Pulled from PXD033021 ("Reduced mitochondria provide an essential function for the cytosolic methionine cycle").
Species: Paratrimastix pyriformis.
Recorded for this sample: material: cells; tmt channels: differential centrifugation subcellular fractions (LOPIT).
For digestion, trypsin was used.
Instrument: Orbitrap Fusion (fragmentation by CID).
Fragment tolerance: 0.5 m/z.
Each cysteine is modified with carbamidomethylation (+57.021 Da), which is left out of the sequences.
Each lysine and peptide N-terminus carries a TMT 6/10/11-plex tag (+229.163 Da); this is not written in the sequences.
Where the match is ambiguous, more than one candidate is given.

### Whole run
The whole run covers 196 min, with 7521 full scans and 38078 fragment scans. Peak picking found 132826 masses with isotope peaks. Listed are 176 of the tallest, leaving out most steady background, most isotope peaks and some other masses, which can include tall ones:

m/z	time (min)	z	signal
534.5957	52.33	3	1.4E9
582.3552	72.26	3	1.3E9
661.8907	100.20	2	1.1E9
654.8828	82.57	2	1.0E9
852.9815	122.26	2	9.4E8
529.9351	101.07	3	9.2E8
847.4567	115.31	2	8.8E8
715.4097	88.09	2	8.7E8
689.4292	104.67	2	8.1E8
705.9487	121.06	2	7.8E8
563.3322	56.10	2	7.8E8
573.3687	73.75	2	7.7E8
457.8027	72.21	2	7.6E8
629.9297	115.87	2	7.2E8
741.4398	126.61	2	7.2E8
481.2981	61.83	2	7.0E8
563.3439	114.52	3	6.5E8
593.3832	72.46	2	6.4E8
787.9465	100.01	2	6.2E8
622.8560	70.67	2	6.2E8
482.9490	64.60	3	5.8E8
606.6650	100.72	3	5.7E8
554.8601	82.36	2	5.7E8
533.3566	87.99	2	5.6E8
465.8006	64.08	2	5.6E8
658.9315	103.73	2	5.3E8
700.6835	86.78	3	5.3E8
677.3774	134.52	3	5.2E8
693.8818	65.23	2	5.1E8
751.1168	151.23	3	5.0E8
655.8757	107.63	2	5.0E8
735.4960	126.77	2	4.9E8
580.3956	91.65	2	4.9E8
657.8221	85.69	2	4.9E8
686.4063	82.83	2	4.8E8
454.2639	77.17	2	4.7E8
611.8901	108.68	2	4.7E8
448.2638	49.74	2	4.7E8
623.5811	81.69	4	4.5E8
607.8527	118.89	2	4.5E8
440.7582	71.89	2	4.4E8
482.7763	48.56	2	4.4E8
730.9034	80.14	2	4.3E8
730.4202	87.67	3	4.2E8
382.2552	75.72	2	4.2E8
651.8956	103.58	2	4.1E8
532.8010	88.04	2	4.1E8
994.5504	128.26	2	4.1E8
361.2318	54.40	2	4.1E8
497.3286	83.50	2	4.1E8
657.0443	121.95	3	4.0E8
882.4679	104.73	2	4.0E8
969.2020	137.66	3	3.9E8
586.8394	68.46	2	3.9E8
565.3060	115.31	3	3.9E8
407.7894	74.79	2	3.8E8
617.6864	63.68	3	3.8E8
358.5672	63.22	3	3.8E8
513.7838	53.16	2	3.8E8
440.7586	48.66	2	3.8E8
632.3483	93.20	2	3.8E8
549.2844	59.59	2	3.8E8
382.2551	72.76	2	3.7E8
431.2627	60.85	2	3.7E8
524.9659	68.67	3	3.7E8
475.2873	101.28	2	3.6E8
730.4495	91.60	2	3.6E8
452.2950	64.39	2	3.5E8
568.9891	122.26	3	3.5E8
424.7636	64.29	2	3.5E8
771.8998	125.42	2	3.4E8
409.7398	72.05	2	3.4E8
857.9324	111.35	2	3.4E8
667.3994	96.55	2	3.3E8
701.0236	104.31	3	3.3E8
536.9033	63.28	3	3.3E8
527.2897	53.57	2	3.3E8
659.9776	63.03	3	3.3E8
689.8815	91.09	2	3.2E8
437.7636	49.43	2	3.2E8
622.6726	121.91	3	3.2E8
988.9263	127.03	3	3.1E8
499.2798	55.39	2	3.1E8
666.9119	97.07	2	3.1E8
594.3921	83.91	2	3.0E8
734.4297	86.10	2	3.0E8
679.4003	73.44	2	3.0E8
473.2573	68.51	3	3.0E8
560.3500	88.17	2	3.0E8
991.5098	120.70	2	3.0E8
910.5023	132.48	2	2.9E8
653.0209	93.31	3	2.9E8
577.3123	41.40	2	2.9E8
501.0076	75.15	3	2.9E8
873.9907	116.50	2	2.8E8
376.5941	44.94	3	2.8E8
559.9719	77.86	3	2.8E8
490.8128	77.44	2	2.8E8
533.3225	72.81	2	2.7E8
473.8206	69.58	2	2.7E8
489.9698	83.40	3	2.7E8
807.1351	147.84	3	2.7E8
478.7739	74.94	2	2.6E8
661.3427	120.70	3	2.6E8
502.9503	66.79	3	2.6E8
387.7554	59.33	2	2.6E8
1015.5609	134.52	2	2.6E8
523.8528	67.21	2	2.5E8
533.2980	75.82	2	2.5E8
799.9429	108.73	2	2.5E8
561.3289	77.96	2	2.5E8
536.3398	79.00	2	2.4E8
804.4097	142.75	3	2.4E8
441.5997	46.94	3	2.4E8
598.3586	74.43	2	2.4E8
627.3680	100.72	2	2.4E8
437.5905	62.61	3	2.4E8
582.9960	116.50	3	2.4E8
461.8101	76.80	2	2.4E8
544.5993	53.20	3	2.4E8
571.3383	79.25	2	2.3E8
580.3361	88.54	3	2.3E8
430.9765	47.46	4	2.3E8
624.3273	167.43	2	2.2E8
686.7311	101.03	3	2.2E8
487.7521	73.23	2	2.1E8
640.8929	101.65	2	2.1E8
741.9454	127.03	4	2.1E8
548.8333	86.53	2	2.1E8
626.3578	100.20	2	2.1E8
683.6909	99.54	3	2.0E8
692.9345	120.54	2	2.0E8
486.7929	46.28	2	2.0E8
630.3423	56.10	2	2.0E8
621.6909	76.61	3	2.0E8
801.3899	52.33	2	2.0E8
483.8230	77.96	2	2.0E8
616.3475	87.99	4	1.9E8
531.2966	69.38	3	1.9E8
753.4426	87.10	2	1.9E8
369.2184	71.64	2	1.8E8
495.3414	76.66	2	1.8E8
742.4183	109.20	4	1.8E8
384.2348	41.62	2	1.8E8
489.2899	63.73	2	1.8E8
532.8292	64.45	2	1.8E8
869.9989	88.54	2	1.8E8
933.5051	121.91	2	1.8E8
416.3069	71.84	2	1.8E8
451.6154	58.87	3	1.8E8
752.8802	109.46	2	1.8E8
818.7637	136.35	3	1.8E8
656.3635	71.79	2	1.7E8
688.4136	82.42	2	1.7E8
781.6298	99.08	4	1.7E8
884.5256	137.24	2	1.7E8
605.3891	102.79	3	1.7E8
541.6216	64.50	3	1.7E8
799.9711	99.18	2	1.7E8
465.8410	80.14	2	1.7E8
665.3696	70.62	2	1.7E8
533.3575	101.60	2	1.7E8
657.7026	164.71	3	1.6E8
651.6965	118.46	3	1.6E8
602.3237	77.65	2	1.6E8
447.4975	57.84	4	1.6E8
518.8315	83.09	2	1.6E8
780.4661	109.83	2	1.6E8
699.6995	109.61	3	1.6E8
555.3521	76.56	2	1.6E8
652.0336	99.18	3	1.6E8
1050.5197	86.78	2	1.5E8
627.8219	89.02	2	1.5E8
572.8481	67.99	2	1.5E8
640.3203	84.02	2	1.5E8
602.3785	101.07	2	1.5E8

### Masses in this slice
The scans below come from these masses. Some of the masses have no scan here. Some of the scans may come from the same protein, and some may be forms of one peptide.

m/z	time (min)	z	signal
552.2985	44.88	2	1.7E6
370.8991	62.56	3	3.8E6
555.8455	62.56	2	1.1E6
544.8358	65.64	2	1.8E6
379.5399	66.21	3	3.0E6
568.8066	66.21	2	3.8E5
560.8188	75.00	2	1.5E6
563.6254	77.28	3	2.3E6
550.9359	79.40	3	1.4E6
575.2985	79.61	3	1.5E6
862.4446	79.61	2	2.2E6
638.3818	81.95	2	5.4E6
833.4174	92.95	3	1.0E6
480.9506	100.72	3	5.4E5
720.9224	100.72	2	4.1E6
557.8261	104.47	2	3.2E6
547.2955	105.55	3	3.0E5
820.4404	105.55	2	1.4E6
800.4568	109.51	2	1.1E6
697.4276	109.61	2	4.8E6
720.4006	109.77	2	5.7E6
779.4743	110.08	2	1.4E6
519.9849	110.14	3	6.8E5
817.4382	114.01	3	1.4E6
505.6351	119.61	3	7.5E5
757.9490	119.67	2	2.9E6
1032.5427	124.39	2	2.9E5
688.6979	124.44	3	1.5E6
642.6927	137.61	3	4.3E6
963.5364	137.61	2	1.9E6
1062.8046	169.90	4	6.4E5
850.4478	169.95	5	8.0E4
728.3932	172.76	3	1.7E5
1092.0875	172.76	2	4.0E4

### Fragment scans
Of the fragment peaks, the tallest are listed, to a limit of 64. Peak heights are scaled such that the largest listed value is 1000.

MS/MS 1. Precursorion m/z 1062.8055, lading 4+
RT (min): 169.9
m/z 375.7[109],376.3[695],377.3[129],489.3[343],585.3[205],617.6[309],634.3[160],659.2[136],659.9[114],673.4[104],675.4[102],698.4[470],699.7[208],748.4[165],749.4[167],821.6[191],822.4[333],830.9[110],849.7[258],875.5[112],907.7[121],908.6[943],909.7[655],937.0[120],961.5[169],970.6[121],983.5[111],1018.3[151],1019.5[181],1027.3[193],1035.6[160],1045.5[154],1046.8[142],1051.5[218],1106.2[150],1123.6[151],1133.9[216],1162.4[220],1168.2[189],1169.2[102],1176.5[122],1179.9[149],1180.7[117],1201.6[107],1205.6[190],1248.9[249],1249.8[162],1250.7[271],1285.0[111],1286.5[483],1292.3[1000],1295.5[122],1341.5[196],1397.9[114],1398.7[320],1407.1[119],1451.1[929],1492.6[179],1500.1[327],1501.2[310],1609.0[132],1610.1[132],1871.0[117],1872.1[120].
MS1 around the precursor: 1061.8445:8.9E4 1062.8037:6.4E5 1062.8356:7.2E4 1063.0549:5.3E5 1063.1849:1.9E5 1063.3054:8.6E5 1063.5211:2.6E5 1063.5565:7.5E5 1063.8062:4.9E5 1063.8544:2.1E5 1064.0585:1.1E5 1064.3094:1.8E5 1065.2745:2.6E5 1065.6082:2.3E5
Fragment assignments: y1+ +K at 376.3, y2+ +I at 489.3, y3+ +Q at 617.6, y4+ +M at 748.4, y5+ +T at 849.7, y7+ +GE at 1035.6, y9+ +QS at 1250.7, y10++ +V at 675.4, y16++ at 1027.3, y18++ +AS at 1106.2, y19++ +F at 1179.9, b3+ +IEI at 585.3, b4+ +L at 698.4, b6+ +PL at 908.6, b8+ +PQ at 1133.9, b9+ +D at 1248.9, b25++ at 1500.1, y1+ isotope at 377.3, b6+ isotope at 909.7, b9+ isotope at 1249.8
Candidates, best first:
- IEILPLPQDPTTLTEFASNCETQAVQSGETMQIK - 90%
From: Dynein heavy chain 8 (PAPYR_5947, A0ABQ8ULL9)

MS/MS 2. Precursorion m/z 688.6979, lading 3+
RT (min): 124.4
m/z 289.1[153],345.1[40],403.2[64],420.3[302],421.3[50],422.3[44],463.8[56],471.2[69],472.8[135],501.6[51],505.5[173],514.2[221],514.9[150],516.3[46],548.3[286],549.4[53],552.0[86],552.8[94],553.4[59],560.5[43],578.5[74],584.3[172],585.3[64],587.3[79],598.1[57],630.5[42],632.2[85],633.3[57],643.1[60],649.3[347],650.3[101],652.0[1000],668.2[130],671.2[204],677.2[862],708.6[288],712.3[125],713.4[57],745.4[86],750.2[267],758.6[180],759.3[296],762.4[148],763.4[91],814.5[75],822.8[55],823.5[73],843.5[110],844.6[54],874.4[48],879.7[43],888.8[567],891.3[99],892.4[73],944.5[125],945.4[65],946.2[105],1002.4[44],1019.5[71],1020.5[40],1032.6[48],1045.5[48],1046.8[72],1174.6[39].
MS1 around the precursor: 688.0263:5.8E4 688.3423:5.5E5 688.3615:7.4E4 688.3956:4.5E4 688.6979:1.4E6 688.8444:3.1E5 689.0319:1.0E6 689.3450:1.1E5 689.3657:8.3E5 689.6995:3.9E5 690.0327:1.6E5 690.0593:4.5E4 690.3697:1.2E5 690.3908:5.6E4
Fragment assignments: y2+ +NR at 289.1, y3+ +M at 420.3, y4+ +Q at 548.3, y5+ +T at 649.3, y6+ +L at 762.4, y7+ +E at 891.3, y8+ +Q at 1019.5, y11++ +MTT at 677.2, b2+ +QL at 471.2, b3+ +I at 584.3, b4+ +Q at 712.3, b5+ +M at 843.5, b6+ +T at 944.5, b7+ +T at 1045.5, b8++ +Q at 587.3, b9++ +E at 652.0, b10++ +L at 708.6, b11++ +T at 759.3, b13++ +QM at 888.8, y3-NH3+ at 403.2, y5-NH3+ at 632.2, y6-NH3+ at 745.4, b7-H2O++ at 514.2, y3+ isotope at 421.3, y4+ isotope at 549.4, b3+ isotope at 585.3, y5+ isotope at 650.3, b4+ isotope at 713.4, y6+ isotope at 763.4, b5+ isotope at 844.6, y7+ isotope at 892.4, b6+ isotope at 945.4, y8+ isotope at 1020.5
Candidates, best first:
- QLIQMTTQELTQMNR - 99%
From: Dynein heavy chain 8 (PAPYR_5947, A0ABQ8ULL9)

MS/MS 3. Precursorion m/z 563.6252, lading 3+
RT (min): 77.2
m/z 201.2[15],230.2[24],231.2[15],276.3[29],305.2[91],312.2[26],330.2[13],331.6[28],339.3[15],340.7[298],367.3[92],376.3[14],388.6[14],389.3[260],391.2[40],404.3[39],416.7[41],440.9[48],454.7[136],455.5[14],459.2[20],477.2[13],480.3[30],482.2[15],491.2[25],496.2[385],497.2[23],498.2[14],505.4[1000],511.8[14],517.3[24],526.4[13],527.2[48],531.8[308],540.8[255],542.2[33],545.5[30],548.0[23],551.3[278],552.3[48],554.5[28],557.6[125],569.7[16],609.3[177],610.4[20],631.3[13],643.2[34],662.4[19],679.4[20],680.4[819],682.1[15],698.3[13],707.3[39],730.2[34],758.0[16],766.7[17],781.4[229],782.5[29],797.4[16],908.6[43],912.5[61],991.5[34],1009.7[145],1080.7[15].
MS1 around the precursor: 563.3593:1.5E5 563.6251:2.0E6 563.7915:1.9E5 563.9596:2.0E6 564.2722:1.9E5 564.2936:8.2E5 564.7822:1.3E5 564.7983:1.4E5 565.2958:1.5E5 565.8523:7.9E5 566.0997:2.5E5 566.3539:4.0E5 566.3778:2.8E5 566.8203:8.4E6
Fragment assignments: y2+ +TR at 276.3, y3+ +Q at 404.3, y4+ +F at 551.3, y6+ +TE at 781.4, y6++ at 391.2, y7+ +M at 912.5, y9++ +AP at 540.8, b1+ +H at 367.3, b2+ +I at 480.3, b3+ +E at 609.3, b3++ at 305.2, b5++ +AP at 389.3, b6+ +M at 908.6, b6++ at 454.7, y9-H2O++ at 531.8, b4++ or y5++ at 340.7, b7-H2O++ or y8-H2O++ at 496.2, y8++ or b7++ at 505.4, y5+ or b4+ at 680.4, b7+ or y8+ at 1009.7, p-H2O+++ at 557.6, y4+ isotope at 552.3, b3+ isotope at 610.4, y6+ isotope at 782.5
Candidates, best first:
- HIEAPMTEFQTR - 99%
From: Dynein heavy chain 8 (PAPYR_5947, A0ABQ8ULL9)

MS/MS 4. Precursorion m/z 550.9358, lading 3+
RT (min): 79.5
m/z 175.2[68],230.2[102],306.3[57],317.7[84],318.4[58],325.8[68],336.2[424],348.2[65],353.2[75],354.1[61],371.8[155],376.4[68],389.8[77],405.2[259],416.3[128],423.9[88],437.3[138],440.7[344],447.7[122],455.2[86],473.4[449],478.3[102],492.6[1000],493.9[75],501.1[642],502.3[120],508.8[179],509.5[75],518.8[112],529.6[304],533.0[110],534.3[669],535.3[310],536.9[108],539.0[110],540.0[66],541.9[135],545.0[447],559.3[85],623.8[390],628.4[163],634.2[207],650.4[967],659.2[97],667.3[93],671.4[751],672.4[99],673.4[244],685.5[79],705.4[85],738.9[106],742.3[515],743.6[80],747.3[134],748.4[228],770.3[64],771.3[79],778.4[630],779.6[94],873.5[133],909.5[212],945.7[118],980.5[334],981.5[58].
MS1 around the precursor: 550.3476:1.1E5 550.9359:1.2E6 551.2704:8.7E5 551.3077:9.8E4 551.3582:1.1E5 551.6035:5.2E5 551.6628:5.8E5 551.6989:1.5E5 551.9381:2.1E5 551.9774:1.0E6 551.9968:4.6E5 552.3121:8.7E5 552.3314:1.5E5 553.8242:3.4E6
Fragment assignments: y1+ +R at 175.2, y2+ +M at 306.3, y3+ +V at 405.2, y4+ +E at 534.3, y5+ +H at 671.4, y5++ at 336.2, y6+ +A at 742.3, y6++ at 371.8, y7+ +M at 873.5, y7++ at 437.3, y8++ +Q at 501.1, b2+ +TF at 478.3, b4+ +GD at 650.4, b5+ +Q at 778.4, b5++ at 389.8, b6+ +M at 909.5, b6++ at 455.2, b7+ +A at 980.5, b9++ +HE at 623.8, b10++ +V at 673.4, b11++ +M at 738.9, p-H2O+++ at 545.0, y5+ isotope at 672.4, b7+ isotope at 981.5
Candidates, best first:
- TFGDQMAHEVMR - 99%
From: Dynein heavy chain 8 (PAPYR_5947, A0ABQ8ULL9)

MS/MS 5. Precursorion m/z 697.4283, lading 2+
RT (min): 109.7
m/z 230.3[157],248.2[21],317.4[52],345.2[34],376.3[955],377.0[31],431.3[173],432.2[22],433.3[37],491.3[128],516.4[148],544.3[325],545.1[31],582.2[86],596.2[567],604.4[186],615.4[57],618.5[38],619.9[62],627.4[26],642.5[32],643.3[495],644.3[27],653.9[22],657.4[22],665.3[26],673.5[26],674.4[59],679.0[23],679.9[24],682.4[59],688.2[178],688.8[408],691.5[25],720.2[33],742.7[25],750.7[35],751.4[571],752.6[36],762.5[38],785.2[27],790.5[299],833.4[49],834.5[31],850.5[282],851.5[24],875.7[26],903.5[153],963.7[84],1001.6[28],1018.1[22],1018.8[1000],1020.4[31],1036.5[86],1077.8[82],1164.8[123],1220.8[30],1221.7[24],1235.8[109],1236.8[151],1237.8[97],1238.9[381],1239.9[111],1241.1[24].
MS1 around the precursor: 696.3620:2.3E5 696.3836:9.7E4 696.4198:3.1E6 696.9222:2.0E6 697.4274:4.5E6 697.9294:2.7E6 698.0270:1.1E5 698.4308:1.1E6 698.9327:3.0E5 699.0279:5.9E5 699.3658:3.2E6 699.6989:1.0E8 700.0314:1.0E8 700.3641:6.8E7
Fragment assignments: y1+ +K at 376.3, y2+ +D at 491.3, y3+ +L at 604.4, y4+ +F at 751.4, y5+ +V at 850.5, y6+ +L at 963.7, y7+ +N at 1077.8, b2+ +SN at 431.3, b3+ +L at 544.3, b4+ +V at 643.3, b5+ +F at 790.5, b6+ +L at 903.5, b7+ +D at 1018.8, y5-NH3+ at 833.4, b7-NH3+ at 1001.6, a3+ at 516.4, a4+ at 615.4, a5+ at 762.5, p-H2O++ at 688.8, b2+ isotope at 432.2, b3+ isotope at 545.1, b4+ isotope at 644.3, y4+ isotope at 752.6, y5-NH3+ isotope at 834.5, y5+ isotope at 851.5
Candidates, best first:
- SNLVFLDK - 99%
From: Dynein heavy chain 8 (PAPYR_5947, A0ABQ8ULL9)

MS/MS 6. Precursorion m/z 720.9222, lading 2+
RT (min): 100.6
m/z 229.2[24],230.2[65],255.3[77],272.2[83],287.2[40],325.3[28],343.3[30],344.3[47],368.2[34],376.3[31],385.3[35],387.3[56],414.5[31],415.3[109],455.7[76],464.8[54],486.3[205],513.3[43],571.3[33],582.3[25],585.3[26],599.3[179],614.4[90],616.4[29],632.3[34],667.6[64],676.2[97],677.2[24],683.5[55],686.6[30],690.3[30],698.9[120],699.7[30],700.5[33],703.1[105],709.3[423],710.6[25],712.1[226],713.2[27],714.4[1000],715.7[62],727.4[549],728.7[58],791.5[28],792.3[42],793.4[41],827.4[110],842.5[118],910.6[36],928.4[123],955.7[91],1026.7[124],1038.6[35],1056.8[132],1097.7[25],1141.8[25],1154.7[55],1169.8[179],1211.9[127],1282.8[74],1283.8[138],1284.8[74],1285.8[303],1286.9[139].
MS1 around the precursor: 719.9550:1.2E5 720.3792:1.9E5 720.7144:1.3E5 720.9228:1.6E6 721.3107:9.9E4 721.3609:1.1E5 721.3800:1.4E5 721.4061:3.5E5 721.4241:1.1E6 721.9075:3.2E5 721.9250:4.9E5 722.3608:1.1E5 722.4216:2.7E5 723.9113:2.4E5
Fragment assignments: y2+ +PR at 272.2, y3+ +L at 385.3, y4+ +Q at 513.3, y5+ +T at 614.4, y6+ +I at 727.4, y7+ +D at 842.5, y8+ +L at 955.7, y9+ +A at 1026.7, y10+ +A at 1097.7, y11+ +G at 1154.7, b1+ +G at 287.2, b2+ +G at 344.3, b3+ +A at 415.3, b4+ +A at 486.3, b5+ +L at 599.3, b6+ +D at 714.4, b7+ +I at 827.4, b8+ +T at 928.4, b9+ +Q at 1056.8, b10+ +L at 1169.8, y2-NH3+ at 255.3, y3-NH3+ at 368.2, b8-H2O+ at 910.6, b9-H2O+ at 1038.6, a3+ at 387.3, a5+ at 571.3, a10+ at 1141.8, p-H2O++ at 712.1
Candidates, best first:
- GGAALDITQLPR - 99%
From: Dynein heavy chain 8 (PAPYR_5947, A0ABQ8ULL9)

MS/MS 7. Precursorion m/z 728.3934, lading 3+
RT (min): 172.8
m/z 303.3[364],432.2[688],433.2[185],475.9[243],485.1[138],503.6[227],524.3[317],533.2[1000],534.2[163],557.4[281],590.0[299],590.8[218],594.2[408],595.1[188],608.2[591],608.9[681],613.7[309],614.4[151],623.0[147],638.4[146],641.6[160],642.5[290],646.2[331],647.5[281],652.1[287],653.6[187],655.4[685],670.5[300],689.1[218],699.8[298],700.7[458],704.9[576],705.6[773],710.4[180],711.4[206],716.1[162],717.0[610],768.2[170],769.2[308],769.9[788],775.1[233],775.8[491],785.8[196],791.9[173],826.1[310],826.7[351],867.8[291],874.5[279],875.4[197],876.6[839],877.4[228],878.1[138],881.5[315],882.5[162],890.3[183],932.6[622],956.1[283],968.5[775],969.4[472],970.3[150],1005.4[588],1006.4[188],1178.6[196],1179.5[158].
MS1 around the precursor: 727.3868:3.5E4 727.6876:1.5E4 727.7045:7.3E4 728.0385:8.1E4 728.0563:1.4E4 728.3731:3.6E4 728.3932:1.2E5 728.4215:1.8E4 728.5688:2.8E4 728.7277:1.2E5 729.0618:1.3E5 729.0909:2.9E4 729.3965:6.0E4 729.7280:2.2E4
Fragment assignments: y2+ +QR at 303.3, y3+ +E at 432.2, y4+ +T at 533.2, y5+ +L at 646.2, y7+ +VE at 874.5, y8+ +M at 1005.4, y8++ at 503.6, y10++ +PI at 608.2, y11++ +S at 652.1, b3+ +FIY at 653.6, b5+ +DL at 881.5, b6+ +S at 968.5, b8+ +PI at 1178.6, b8++ at 590.0, b9++ +M at 655.4, b10++ +V at 704.9, b12++ +EL at 826.1, b13++ +T at 876.6, y3+ isotope at 433.2, y4+ isotope at 534.2, y7+ isotope at 875.4, b5+ isotope at 882.5, b6+ isotope at 969.4, y8+ isotope at 1006.4, b8+ isotope at 1179.5
Candidates, best first:
- FIYDLSPIMVELTEQR - 99%
From: Endoplasmic reticulum-Golgi intermediate compartment protein 3 (PAPYR_286, A0ABQ8UZP4)

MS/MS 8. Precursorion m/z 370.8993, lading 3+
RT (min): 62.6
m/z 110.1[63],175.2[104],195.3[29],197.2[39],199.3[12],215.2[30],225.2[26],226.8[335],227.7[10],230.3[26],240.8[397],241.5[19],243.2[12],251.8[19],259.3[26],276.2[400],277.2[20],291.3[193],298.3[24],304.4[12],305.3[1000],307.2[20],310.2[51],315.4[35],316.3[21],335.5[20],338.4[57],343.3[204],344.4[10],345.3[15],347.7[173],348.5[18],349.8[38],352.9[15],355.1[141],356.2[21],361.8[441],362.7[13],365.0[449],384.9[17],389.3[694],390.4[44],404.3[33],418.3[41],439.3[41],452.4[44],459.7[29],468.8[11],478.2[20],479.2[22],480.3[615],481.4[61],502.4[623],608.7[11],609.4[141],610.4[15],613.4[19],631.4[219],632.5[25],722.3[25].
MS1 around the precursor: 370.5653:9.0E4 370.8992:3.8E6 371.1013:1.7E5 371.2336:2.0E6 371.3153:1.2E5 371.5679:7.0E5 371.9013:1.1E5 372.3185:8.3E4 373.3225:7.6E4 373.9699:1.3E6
Fragment assignments: y1+ +R at 175.2, y2+ +T at 276.2, y3+ +I at 389.3, y3++ at 195.3, y4+ +L at 502.4, y5+ +E at 631.4, b1+ +L at 343.3, b2+ +H at 480.3, b2++ at 240.8, b3+ +E at 609.4, b3++ at 305.3, b4++ +L at 361.8, b5++ +I at 418.3, y2-NH3+ at 259.3, a1+ at 315.4, a2+ at 452.4, p-H2O+++ at 365.0, immonium H at 110.1, y3+ isotope at 390.4, b2+ isotope at 481.4, b3+ isotope at 610.4, y5+ isotope at 632.5
Candidates, best first:
- LHELITR - 99%
From: Dynein heavy chain 8 (PAPYR_5947, A0ABQ8ULL9)

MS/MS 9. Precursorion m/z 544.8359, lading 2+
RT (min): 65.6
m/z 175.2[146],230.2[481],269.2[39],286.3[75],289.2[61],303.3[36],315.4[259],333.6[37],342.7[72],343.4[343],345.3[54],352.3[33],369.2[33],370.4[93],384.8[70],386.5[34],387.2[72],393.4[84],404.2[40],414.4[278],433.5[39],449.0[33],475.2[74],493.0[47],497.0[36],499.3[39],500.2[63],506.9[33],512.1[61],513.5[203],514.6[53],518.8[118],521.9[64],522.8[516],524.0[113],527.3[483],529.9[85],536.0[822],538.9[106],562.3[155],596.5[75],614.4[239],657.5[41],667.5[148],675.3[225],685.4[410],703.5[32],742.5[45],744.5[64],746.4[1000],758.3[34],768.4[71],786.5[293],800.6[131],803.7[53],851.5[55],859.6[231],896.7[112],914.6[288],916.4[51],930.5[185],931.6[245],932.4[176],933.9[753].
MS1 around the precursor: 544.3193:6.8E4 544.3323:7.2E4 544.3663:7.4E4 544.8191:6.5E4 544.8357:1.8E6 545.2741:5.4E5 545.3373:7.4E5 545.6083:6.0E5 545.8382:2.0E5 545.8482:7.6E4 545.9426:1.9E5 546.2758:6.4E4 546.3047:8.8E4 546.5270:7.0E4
Fragment assignments: y1+ +R at 175.2, y2+ +Q at 303.3, y3+ +T at 404.2, y4+ +A at 475.2, y5+ +S at 562.3, y6+ +L at 675.3, y7+ +A at 746.4, b1+ +I at 343.4, b2+ +A at 414.4, b3+ +L at 527.3, b4+ +S at 614.4, b5+ +A at 685.4, b6+ +T at 786.5, b7+ +Q at 914.6, y3-NH3+ at 387.2, b4-H2O+ at 596.5, b5-H2O+ at 667.5, b6-H2O+ at 768.4, b7-H2O+ at 896.7, a1+ at 315.4, a3+ at 499.3, p-H2O++ at 536.0
Candidates, best first:
- IALSATQR - 99%
From: Dynein heavy chain 8 (PAPYR_5947, A0ABQ8ULL9)

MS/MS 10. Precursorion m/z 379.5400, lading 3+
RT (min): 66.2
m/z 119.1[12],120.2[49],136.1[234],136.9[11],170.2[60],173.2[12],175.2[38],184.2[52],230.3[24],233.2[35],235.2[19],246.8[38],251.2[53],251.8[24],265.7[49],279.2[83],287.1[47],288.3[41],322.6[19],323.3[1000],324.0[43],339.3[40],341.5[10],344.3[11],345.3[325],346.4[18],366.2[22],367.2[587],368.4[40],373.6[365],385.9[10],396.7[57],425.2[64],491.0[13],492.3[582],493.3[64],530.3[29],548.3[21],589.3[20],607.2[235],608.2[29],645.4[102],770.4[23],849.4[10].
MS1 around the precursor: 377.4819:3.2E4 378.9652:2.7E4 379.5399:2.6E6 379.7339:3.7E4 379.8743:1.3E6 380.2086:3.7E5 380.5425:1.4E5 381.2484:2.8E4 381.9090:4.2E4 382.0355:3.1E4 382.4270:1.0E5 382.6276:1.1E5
Fragment assignments: y1+ +R at 175.2, y3+ +GL at 345.3, y4+ +F at 492.3, y4++ at 246.8, y5+ +D at 607.2, y6+ +Y at 770.4, b1+ +H at 367.2, b1++ at 184.2, b2+ +Y at 530.3, b2++ at 265.7, b3+ +D at 645.4, b3++ at 323.3, b4++ +F at 396.7, b5+ +G at 849.4, b5++ at 425.2, a1+ at 339.3, p-H2O+++ at 373.6, immonium F at 120.2, immonium Y at 136.1, b1+ isotope at 368.4, y4+ isotope at 493.3, y5+ isotope at 608.2
Candidates, best first:
- HYDFGLR - 99%
From: Dynein heavy chain 8 (PAPYR_5947, A0ABQ8ULL9)

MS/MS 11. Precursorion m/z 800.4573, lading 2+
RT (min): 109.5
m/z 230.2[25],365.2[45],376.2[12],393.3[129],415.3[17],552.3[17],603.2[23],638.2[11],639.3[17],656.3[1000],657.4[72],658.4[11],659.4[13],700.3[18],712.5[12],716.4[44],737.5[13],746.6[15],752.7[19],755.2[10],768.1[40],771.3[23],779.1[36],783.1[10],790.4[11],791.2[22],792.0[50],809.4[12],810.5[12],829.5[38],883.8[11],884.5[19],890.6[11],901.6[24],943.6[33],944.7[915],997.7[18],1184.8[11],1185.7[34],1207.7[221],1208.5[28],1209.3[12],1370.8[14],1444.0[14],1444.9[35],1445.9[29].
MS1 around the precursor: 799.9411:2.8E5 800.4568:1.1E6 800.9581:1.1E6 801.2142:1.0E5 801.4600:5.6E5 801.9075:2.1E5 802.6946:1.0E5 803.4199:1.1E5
Fragment assignments: y6+ at 656.3, y7+ +D at 771.3, y11+ at 1207.7, b1+ +Y at 393.3, b3+ +PL at 603.2, b4+ +L at 716.4, b5+ +I at 829.5, b6+ +D at 944.7, a1+ at 365.2, y6+ isotope at 657.4
Candidates, best first:
- YPLLIDPQGQAR - 90%
From: Dynein heavy chain 8 (PAPYR_5947, A0ABQ8ULL9)

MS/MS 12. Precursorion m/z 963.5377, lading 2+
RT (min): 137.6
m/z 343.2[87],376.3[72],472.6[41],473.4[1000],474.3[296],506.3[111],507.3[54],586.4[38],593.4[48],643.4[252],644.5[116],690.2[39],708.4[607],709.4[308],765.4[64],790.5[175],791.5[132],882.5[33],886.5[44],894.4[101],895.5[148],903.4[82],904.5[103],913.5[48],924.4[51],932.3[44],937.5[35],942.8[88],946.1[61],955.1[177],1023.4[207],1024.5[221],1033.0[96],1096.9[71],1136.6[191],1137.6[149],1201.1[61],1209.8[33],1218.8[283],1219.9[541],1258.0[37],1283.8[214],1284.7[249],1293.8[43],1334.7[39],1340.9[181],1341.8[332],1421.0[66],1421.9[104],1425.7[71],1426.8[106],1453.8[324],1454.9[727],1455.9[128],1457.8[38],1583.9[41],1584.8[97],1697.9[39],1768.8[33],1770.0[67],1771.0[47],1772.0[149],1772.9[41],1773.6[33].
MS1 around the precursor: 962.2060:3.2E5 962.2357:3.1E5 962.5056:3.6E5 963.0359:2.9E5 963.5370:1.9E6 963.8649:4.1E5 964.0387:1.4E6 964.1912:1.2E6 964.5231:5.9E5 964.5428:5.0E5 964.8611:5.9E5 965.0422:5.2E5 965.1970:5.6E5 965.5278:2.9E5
Fragment assignments: y1+ +K at 376.3, y2+ +P at 473.4, y3+ +L at 586.4, y4+ +G at 643.4, y5+ +F at 790.5, y6+ +L at 903.4, y9+ +GEE at 1218.8, y12+ +YSD at 1583.9, b1+ +L at 343.2, b2+ +Y at 506.3, b3+ +S at 593.4, b4+ +D at 708.4, b5+ +G at 765.4, b6+ +E at 894.4, b7+ +E at 1023.4, b8+ +L at 1136.6, b9+ +F at 1283.8, b10+ +G at 1340.9, b11+ +L at 1453.8, y6-NH3+ at 886.5, b4-H2O+ at 690.2, a11+ at 1425.7, y2+ isotope at 474.3, y4+ isotope at 644.5, b4+ isotope at 709.4, b8+ isotope at 1137.6
Candidates, best first:
- LYSDGEELFGLPK - 99%
From: Dynein heavy chain 8 (PAPYR_5947, A0ABQ8ULL9)

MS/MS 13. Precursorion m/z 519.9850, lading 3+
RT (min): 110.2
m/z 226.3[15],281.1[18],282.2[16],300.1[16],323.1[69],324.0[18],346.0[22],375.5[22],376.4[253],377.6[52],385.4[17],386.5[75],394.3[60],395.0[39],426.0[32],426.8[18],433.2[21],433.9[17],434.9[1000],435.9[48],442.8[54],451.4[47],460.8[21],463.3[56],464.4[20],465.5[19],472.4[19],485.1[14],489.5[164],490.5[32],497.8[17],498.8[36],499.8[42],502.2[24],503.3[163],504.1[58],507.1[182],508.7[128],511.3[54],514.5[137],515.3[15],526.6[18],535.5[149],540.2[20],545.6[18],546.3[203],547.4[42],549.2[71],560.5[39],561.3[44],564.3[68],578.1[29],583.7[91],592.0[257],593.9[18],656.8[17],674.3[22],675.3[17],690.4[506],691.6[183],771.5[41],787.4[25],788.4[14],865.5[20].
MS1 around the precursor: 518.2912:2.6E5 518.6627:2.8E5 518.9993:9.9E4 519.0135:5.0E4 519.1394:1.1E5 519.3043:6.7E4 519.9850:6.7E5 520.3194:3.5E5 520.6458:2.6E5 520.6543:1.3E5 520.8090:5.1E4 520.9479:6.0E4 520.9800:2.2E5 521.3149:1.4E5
Fragment assignments: y1+ +K at 376.4, y2+ +I at 489.5, y3+ +G at 546.3, y5+ +PQ at 771.5, y6++ +P at 434.9, b3+ +IAF at 561.3, b4+ +E at 690.4, b5+ +P at 787.4, b5++ at 394.3, b6++ +P at 442.8, b7++ +Q at 507.1, b8++ +G at 535.5, b9++ +I at 592.0, p-H2O+++ at 514.5, y2+ isotope at 490.5, y3+ isotope at 547.4, b4+ isotope at 691.6, b5+ isotope at 788.4
Candidates, best first:
- IAFEPPQGIK - 99%
From: Dynein heavy chain 8 (PAPYR_5947, A0ABQ8ULL9)

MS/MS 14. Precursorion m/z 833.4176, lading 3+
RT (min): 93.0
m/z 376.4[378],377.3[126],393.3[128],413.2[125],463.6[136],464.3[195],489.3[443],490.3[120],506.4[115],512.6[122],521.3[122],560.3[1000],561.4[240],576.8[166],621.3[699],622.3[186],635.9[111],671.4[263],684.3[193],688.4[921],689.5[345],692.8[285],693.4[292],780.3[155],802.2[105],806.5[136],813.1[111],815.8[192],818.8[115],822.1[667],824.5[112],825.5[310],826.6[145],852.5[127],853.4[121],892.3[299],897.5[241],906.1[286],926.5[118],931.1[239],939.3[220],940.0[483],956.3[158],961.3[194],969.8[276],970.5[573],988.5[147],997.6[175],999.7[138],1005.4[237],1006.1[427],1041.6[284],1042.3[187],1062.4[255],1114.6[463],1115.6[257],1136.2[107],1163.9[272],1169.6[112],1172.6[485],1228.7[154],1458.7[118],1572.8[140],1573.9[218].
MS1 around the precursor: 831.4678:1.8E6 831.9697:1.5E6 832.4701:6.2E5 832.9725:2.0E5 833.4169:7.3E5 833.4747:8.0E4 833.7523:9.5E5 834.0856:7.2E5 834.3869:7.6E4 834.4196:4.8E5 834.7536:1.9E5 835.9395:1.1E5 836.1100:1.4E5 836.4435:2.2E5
Fragment assignments: y1+ +K at 376.4, y2+ +L at 489.3, y3+ +A at 560.3, y4+ +Q at 688.4, y5+ +H at 825.5, y5++ at 413.2, y6+ +T at 926.5, y7+ +D at 1041.6, y7++ at 521.3, y8+ +Q at 1169.6, y9++ +T at 635.9, y10++ +N at 693.4, b1+ +Y at 393.3, b3+ +ID at 621.3, b5+ +AC at 852.5, b7+ +FD at 1114.6, b11+ at 1572.8, b13++ +TH at 906.1, b14++ +Q at 969.8, b15++ +A at 1005.4, y4-NH3+ at 671.4, y1+ isotope at 377.3, y2+ isotope at 490.3, y3+ isotope at 561.4, b3+ isotope at 622.3, y4+ isotope at 689.5, y5+ isotope at 826.6, b7+ isotope at 1115.6
Candidates, best first:
- YIDACFDNTQDTHQALK - 99%
From: Dynein heavy chain 8 (PAPYR_5947, A0ABQ8ULL9)

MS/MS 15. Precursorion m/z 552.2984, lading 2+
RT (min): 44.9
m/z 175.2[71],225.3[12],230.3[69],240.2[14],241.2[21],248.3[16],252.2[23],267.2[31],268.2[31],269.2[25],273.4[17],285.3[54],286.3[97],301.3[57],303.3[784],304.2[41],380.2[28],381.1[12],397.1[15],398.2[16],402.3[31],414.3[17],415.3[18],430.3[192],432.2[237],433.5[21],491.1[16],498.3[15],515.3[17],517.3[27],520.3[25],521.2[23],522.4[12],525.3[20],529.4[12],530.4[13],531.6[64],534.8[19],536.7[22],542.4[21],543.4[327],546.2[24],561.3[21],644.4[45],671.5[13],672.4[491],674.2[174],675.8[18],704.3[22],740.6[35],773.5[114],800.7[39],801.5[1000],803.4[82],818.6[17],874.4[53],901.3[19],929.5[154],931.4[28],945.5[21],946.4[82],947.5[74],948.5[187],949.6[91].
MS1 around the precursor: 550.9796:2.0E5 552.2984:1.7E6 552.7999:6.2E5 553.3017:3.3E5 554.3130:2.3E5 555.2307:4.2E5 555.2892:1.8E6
Fragment assignments: y1+ +R at 175.2, y2+ +Q at 303.3, y3+ +E at 432.2, y4+ +E at 561.3, y5+ +L at 674.2, y6+ +E at 803.4, b1+ +A at 301.3, b2+ +E at 430.3, b4+ +LE at 672.4, b5+ +E at 801.5, b6+ +Q at 929.5, y2-H2O+ at 285.3, b3-H2O+ at 525.3, a4+ at 644.4, a5+ at 773.5
Candidates, best first:
- AELEEQR - 99%
From: Dynein heavy chain 8 (PAPYR_5947, A0ABQ8ULL9)

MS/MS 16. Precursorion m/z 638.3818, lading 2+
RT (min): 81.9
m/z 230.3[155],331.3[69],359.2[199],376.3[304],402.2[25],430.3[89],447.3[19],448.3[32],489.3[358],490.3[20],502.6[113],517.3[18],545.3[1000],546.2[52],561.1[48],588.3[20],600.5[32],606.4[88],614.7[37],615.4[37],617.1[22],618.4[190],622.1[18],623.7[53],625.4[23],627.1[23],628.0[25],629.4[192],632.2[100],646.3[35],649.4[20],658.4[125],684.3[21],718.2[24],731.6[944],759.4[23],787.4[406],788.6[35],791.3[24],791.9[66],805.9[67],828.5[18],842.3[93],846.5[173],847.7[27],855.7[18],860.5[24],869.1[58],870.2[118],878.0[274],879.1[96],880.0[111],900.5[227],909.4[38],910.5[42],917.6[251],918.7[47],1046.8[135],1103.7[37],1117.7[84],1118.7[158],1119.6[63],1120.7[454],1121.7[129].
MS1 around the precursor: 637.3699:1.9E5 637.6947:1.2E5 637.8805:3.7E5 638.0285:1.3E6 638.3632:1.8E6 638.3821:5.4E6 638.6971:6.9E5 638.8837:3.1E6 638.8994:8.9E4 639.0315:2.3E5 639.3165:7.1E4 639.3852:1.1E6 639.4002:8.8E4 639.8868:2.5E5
Fragment assignments: y1+ +K at 376.3, y2+ +I at 489.3, y3+ +E at 618.4, y4+ +I at 731.6, y5+ +D at 846.5, y6+ +A at 917.6, b1+ +E at 359.2, b2+ +A at 430.3, b3+ +D at 545.3, b4+ +I at 658.4, b5+ +E at 787.4, b6+ +I at 900.5, y3-H2O+ at 600.5, y5-H2O+ at 828.5, a1+ at 331.3, a2+ at 402.2, a3+ at 517.3, a5+ at 759.4, p-H2O++ at 629.4, y2+ isotope at 490.3, b3+ isotope at 546.2, y5+ isotope at 847.7, y6+ isotope at 918.7
Candidates, best first:
- EADIEIK - 99%
From: Dynein heavy chain 8 (PAPYR_5947, A0ABQ8ULL9)

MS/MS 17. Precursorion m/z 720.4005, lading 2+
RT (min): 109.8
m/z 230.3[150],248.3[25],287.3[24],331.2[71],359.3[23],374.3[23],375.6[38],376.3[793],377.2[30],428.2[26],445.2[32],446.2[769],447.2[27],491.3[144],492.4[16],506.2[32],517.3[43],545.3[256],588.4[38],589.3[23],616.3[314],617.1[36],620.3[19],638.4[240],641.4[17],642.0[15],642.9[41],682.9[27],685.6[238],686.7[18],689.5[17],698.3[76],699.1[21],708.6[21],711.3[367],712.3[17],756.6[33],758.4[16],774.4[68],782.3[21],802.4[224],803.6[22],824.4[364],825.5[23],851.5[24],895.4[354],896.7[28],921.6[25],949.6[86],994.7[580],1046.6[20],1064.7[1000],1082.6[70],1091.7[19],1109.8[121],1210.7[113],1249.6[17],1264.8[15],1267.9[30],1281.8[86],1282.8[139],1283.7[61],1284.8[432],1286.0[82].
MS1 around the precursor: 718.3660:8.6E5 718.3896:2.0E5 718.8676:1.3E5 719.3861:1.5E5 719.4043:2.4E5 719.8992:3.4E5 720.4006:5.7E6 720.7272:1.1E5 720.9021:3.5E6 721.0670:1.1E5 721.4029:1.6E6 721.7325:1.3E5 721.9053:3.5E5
Fragment assignments: y1+ +K at 376.3, y2+ +D at 491.3, y3+ +F at 638.4, y4+ +W at 824.4, y5+ +A at 895.4, y6+ +V at 994.7, y7+ +D at 1109.8, b1+ +T at 331.2, b2+ +D at 446.2, b3+ +V at 545.3, b4+ +A at 616.3, b5+ +W at 802.4, b6+ +F at 949.6, b7+ +D at 1064.7, y1-NH3+ at 359.3, b2-H2O+ at 428.2, b7-H2O+ at 1046.6, a3+ at 517.3, a4+ at 588.4, a5+ at 774.4, a6+ at 921.6, p-H2O++ at 711.3, y1+ isotope at 377.2, b2+ isotope at 447.2, y2+ isotope at 492.4, b4+ isotope at 617.1, y4+ isotope at 825.5
Candidates, best first:
- TDVAWFDK - 99%
From: Dynein heavy chain 8 (PAPYR_5947, A0ABQ8ULL9)

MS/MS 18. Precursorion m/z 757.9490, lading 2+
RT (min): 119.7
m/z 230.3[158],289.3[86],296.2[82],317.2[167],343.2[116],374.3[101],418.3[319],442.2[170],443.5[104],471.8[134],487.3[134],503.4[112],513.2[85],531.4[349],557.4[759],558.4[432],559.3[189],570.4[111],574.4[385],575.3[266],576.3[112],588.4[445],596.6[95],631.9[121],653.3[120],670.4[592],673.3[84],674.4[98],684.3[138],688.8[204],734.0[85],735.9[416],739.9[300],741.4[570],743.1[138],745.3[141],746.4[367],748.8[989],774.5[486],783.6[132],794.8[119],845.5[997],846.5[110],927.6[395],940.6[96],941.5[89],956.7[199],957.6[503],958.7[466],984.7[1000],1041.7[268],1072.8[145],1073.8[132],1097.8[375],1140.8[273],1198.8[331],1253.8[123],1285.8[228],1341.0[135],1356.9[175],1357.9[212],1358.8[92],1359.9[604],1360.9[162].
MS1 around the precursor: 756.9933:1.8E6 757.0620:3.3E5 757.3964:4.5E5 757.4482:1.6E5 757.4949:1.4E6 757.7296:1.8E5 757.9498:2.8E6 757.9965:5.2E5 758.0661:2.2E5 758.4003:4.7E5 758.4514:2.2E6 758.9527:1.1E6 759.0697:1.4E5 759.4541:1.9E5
Fragment assignments: y6+ at 670.4, y7+ +A at 741.4, y8+ +W at 927.6, y9+ +G at 984.7, y10+ +L at 1097.8, y11+ +T at 1198.8, b1+ +S at 317.2, b2+ +T at 418.3, b3+ +L at 531.4, b4+ +G at 588.4, b5+ +W at 774.5, b6+ +A at 845.5, b8+ +PV at 1041.7, b9+ +V at 1140.8, b10+ +L at 1253.8, b11+ +S at 1341.0, b4-H2O+ at 570.4, a1+ at 289.3, a3+ at 503.4, p-H2O++ at 748.8, b6+ isotope at 846.5
Candidates, best first:
- STLGWAPVVLSR - 99%
From: Dynein heavy chain 8 (PAPYR_5947, A0ABQ8ULL9)

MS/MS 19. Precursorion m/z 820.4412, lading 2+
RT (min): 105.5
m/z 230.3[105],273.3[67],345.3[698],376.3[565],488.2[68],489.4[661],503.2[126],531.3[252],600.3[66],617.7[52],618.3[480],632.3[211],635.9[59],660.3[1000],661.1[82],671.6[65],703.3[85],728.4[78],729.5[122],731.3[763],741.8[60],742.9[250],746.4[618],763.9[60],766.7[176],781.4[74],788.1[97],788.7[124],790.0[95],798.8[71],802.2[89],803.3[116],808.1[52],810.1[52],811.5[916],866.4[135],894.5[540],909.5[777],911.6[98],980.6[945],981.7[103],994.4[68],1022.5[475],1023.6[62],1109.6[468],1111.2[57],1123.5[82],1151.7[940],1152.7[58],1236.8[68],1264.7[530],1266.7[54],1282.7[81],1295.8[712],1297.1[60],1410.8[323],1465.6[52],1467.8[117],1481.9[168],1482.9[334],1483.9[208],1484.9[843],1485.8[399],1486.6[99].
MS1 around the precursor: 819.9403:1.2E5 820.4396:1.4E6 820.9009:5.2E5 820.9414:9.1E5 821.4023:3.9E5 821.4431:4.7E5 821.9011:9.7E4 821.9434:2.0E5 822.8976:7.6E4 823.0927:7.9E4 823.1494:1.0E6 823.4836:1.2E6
Fragment assignments: y1+ +K at 376.3, y2+ +L at 489.4, y3+ +E at 618.3, y4+ +Q at 746.4, y5+ +Y at 909.5, y6+ +A at 980.6, y7+ +E at 1109.6, y8+ +W at 1295.8, b1+ +D at 345.3, b2+ +W at 531.3, b3+ +E at 660.3, b4+ +A at 731.3, b5+ +Y at 894.5, b6+ +Q at 1022.5, b7+ +E at 1151.7, b8+ +L at 1264.7, y3-H2O+ at 600.3, y4-H2O+ at 728.4, y4-NH3+ at 729.5, a2+ at 503.2, a3+ at 632.3, a4+ at 703.3, a5+ at 866.4, a6+ at 994.4, a7+ at 1123.5, p-H2O++ at 811.5, b3+ isotope at 661.1, y6+ isotope at 981.7, b6+ isotope at 1023.6, b7+ isotope at 1152.7
Candidates, best first:
- DWEAYQELK - 99%
From: Dynein heavy chain 8 (PAPYR_5947, A0ABQ8ULL9)

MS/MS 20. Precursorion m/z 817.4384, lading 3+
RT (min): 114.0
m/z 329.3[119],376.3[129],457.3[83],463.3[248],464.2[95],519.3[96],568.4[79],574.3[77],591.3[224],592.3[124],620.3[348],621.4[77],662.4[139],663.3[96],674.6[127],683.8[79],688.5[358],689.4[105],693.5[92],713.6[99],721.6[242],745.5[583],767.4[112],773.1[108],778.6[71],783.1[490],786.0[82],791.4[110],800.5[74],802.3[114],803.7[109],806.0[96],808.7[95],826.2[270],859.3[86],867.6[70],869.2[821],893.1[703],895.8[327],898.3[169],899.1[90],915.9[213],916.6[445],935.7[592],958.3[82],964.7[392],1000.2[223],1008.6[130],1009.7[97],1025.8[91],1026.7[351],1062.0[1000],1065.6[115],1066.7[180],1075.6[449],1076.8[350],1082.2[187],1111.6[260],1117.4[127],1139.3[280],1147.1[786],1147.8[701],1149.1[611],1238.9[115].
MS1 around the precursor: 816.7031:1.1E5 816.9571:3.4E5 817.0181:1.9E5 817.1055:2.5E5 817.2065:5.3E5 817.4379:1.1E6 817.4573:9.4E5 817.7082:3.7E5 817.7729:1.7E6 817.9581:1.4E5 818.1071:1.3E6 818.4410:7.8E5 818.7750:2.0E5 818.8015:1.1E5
Fragment assignments: y10+ at 1075.6, y13++ +PGR at 693.5, y15++ +IG at 778.6, y20++ at 1062.0, b1+ +V at 329.3, b3+ +AG at 457.3, b5+ +YF at 767.4, b7+ +QI at 1008.6, b8+ +G at 1065.6, b11++ +PGR at 688.5, b13++ +PM at 802.3, b14++ +L at 859.3, b16++ +NP at 964.7, b17++ +A at 1000.2, a6+ at 867.6, y6+ or b4+ at 620.3, y17++ or b15++ at 915.9, b7+ isotope at 1009.7, y10+ isotope at 1076.8
Candidates, best first:
- VAGYFQIGPGRPMLNPAYGGR - 98%
From: Endoplasmic reticulum-Golgi intermediate compartment protein 3 (PAPYR_286, A0ABQ8UZP4)

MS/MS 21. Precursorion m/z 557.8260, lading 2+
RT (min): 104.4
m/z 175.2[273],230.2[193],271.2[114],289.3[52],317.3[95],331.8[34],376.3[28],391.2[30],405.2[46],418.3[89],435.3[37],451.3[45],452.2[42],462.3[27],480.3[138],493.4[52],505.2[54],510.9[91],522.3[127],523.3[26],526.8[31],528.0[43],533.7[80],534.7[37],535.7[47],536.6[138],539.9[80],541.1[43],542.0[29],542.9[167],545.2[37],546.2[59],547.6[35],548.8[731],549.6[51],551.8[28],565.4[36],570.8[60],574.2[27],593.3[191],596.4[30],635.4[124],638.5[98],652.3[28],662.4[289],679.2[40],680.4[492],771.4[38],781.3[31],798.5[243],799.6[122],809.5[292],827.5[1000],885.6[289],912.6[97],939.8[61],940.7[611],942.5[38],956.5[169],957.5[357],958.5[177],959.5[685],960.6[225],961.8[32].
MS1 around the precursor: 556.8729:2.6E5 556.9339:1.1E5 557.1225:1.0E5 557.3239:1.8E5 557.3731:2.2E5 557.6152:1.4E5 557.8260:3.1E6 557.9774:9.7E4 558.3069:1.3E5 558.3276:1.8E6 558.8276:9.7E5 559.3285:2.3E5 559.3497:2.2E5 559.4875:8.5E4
Fragment assignments: y1+ +R at 175.2, y3+ +FI at 435.3, y4+ +S at 522.3, y5+ +L at 635.4, y6+ +Y at 798.5, b1+ +S at 317.3, b2+ +Y at 480.3, b3+ +L at 593.3, b4+ +S at 680.4, b5+ +F at 827.5, b6+ +I at 940.7, y2-NH3+ at 271.2, y3-NH3+ at 418.3, y4-NH3+ at 505.2, b2-H2O+ at 462.3, b4-H2O+ at 662.4, b5-H2O+ at 809.5, a1+ at 289.3, a3+ at 565.4, p-H2O++ at 548.8, y4+ isotope at 523.3, y6+ isotope at 799.6
Candidates, best first:
- SYLSFIR - 99%
From: Dynein heavy chain 8 (PAPYR_5947, A0ABQ8ULL9)

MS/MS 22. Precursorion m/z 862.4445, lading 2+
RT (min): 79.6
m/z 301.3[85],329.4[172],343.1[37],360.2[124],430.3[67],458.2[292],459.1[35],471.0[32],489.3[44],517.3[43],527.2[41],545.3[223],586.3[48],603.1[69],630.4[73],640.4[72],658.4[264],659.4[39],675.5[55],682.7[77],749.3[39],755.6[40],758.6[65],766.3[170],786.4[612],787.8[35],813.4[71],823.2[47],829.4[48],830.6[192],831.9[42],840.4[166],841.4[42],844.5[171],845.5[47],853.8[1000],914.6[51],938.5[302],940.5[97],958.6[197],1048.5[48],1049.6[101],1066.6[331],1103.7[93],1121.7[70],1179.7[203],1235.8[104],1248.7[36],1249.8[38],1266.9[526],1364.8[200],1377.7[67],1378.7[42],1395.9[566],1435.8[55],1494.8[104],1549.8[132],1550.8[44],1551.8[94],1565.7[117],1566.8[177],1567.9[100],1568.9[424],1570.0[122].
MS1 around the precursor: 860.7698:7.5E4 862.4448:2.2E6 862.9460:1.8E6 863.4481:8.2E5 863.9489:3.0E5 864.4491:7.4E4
Fragment assignments: y3+ +ANR at 360.2, y4+ +E at 489.3, y6+ +YN at 766.3, y8+ +AT at 938.5, y9+ +Q at 1066.6, y10+ +L at 1179.7, y11+ +S at 1266.9, y12+ +E at 1395.9, b1+ +V at 329.4, b2+ +E at 458.2, b3+ +S at 545.3, b4+ +L at 658.4, b5+ +Q at 786.4, b7+ +AT at 958.6, b8+ +Y at 1121.7, b9+ +N at 1235.8, b10+ +E at 1364.8, b11+ +A at 1435.8, b12+ +N at 1549.8, y3-NH3+ at 343.1, y5-NH3+ at 586.3, y6-NH3+ at 749.3, y9-H2O+ at 1048.5, y9-NH3+ at 1049.6, y11-H2O+ at 1248.7, y11-NH3+ at 1249.8, y12-H2O+ at 1377.7, b3-H2O+ at 527.2, b4-H2O+ at 640.4, b6-NH3+ at 840.4, b7-H2O+ at 940.5, b8-H2O+ at 1103.7, a1+ at 301.3, a2+ at 430.3, a3+ at 517.3, a4+ at 630.4, a5+ at 758.6, p-H2O++ at 853.8, b2+ isotope at 459.1, b4+ isotope at 659.4, b6-NH3+ isotope at 841.4, b12+ isotope at 1550.8
Candidates, best first:
- VESLQATYNEANR - 99%
From: Dynein heavy chain 8 (PAPYR_5947, A0ABQ8ULL9)

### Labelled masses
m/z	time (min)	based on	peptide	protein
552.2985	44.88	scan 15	AELEEQR	Dynein heavy chain 8 (A0ABQ8ULL9)
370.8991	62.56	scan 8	LHELITR	Dynein heavy chain 8 (A0ABQ8ULL9)
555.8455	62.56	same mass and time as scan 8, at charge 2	LHELITR	Dynein heavy chain 8 (A0ABQ8ULL9)
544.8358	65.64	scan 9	IALSATQR	Dynein heavy chain 8 (A0ABQ8ULL9)
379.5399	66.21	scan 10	HYDFGLR	Dynein heavy chain 8 (A0ABQ8ULL9)
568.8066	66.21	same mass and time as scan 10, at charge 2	HYDFGLR	Dynein heavy chain 8 (A0ABQ8ULL9)
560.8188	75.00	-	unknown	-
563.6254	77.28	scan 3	HIEAPMTEFQTR	Dynein heavy chain 8 (A0ABQ8ULL9)
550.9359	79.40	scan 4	TFGDQMAHEVMR	Dynein heavy chain 8 (A0ABQ8ULL9)
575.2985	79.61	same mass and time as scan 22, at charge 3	VESLQATYNEANR	Dynein heavy chain 8 (A0ABQ8ULL9)
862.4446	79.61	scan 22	VESLQATYNEANR	Dynein heavy chain 8 (A0ABQ8ULL9)
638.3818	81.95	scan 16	EADIEIK	Dynein heavy chain 8 (A0ABQ8ULL9)
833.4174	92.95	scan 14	YIDACFDNTQDTHQALK	Dynein heavy chain 8 (A0ABQ8ULL9)
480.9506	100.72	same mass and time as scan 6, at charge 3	GGAALDITQLPR	Dynein heavy chain 8 (A0ABQ8ULL9)
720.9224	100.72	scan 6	GGAALDITQLPR	Dynein heavy chain 8 (A0ABQ8ULL9)
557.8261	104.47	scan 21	SYLSFIR	Dynein heavy chain 8 (A0ABQ8ULL9)
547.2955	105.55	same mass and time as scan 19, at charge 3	DWEAYQELK	Dynein heavy chain 8 (A0ABQ8ULL9)
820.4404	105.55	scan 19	DWEAYQELK	Dynein heavy chain 8 (A0ABQ8ULL9)
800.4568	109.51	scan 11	YPLLIDPQGQAR	Dynein heavy chain 8 (A0ABQ8ULL9)
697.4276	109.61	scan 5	SNLVFLDK	Dynein heavy chain 8 (A0ABQ8ULL9)
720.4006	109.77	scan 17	TDVAWFDK	Dynein heavy chain 8 (A0ABQ8ULL9)
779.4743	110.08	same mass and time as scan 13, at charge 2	IAFEPPQGIK	Dynein heavy chain 8 (A0ABQ8ULL9)
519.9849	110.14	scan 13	IAFEPPQGIK	Dynein heavy chain 8 (A0ABQ8ULL9)
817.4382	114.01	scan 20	VAGYFQIGPGRPMLNPAYGGR	Endoplasmic reticulum-Golgi intermediate compartment protein 3 (A0ABQ8UZP4)
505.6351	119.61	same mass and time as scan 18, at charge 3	STLGWAPVVLSR	Dynein heavy chain 8 (A0ABQ8ULL9)
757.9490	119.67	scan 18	STLGWAPVVLSR	Dynein heavy chain 8 (A0ABQ8ULL9)
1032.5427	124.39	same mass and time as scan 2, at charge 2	QLIQMTTQELTQMNR	Dynein heavy chain 8 (A0ABQ8ULL9)
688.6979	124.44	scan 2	QLIQMTTQELTQMNR	Dynein heavy chain 8 (A0ABQ8ULL9)
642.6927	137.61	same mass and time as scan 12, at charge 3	LYSDGEELFGLPK	Dynein heavy chain 8 (A0ABQ8ULL9)
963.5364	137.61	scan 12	LYSDGEELFGLPK	Dynein heavy chain 8 (A0ABQ8ULL9)
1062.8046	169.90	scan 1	IEILPLPQDPTTLTEFASNCETQAVQSGETMQIK	Dynein heavy chain 8 (A0ABQ8ULL9)
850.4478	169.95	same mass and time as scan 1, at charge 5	IEILPLPQDPTTLTEFASNCETQAVQSGETMQIK	Dynein heavy chain 8 (A0ABQ8ULL9)
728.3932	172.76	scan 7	FIYDLSPIMVELTEQR	Endoplasmic reticulum-Golgi intermediate compartment protein 3 (A0ABQ8UZP4)
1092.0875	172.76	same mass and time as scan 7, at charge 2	FIYDLSPIMVELTEQR	Endoplasmic reticulum-Golgi intermediate compartment protein 3 (A0ABQ8UZP4)

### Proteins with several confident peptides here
- Scans 1, 2, 3, 4, 5, 6, 8, 9, 10, 11, 12, 13, 14, 15, 16, 17, 18, 19, 21 and 22: 20 peptides of Dynein heavy chain 8 (PAPYR_5947, A0ABQ8ULL9). These scans cover residues 51-67, 136-147, 339-372, 461-468, 617-623, 831-843, 854-861, 909-917, 1018-1024, 1345-1359, 1626-1632, 1876-1887, 2403-2410, 2419-2430, 2474-2486, 2741-2747, 3167-3178, 3356-3362, 3540-3551 and 3773-3782 of its 4255 residues.
- Scans 7 and 20: 2 peptides of Endoplasmic reticulum-Golgi intermediate compartment protein 3 (PAPYR_286, A0ABQ8UZP4). These scans cover residues 235-255 and 347-362 of its 407 residues.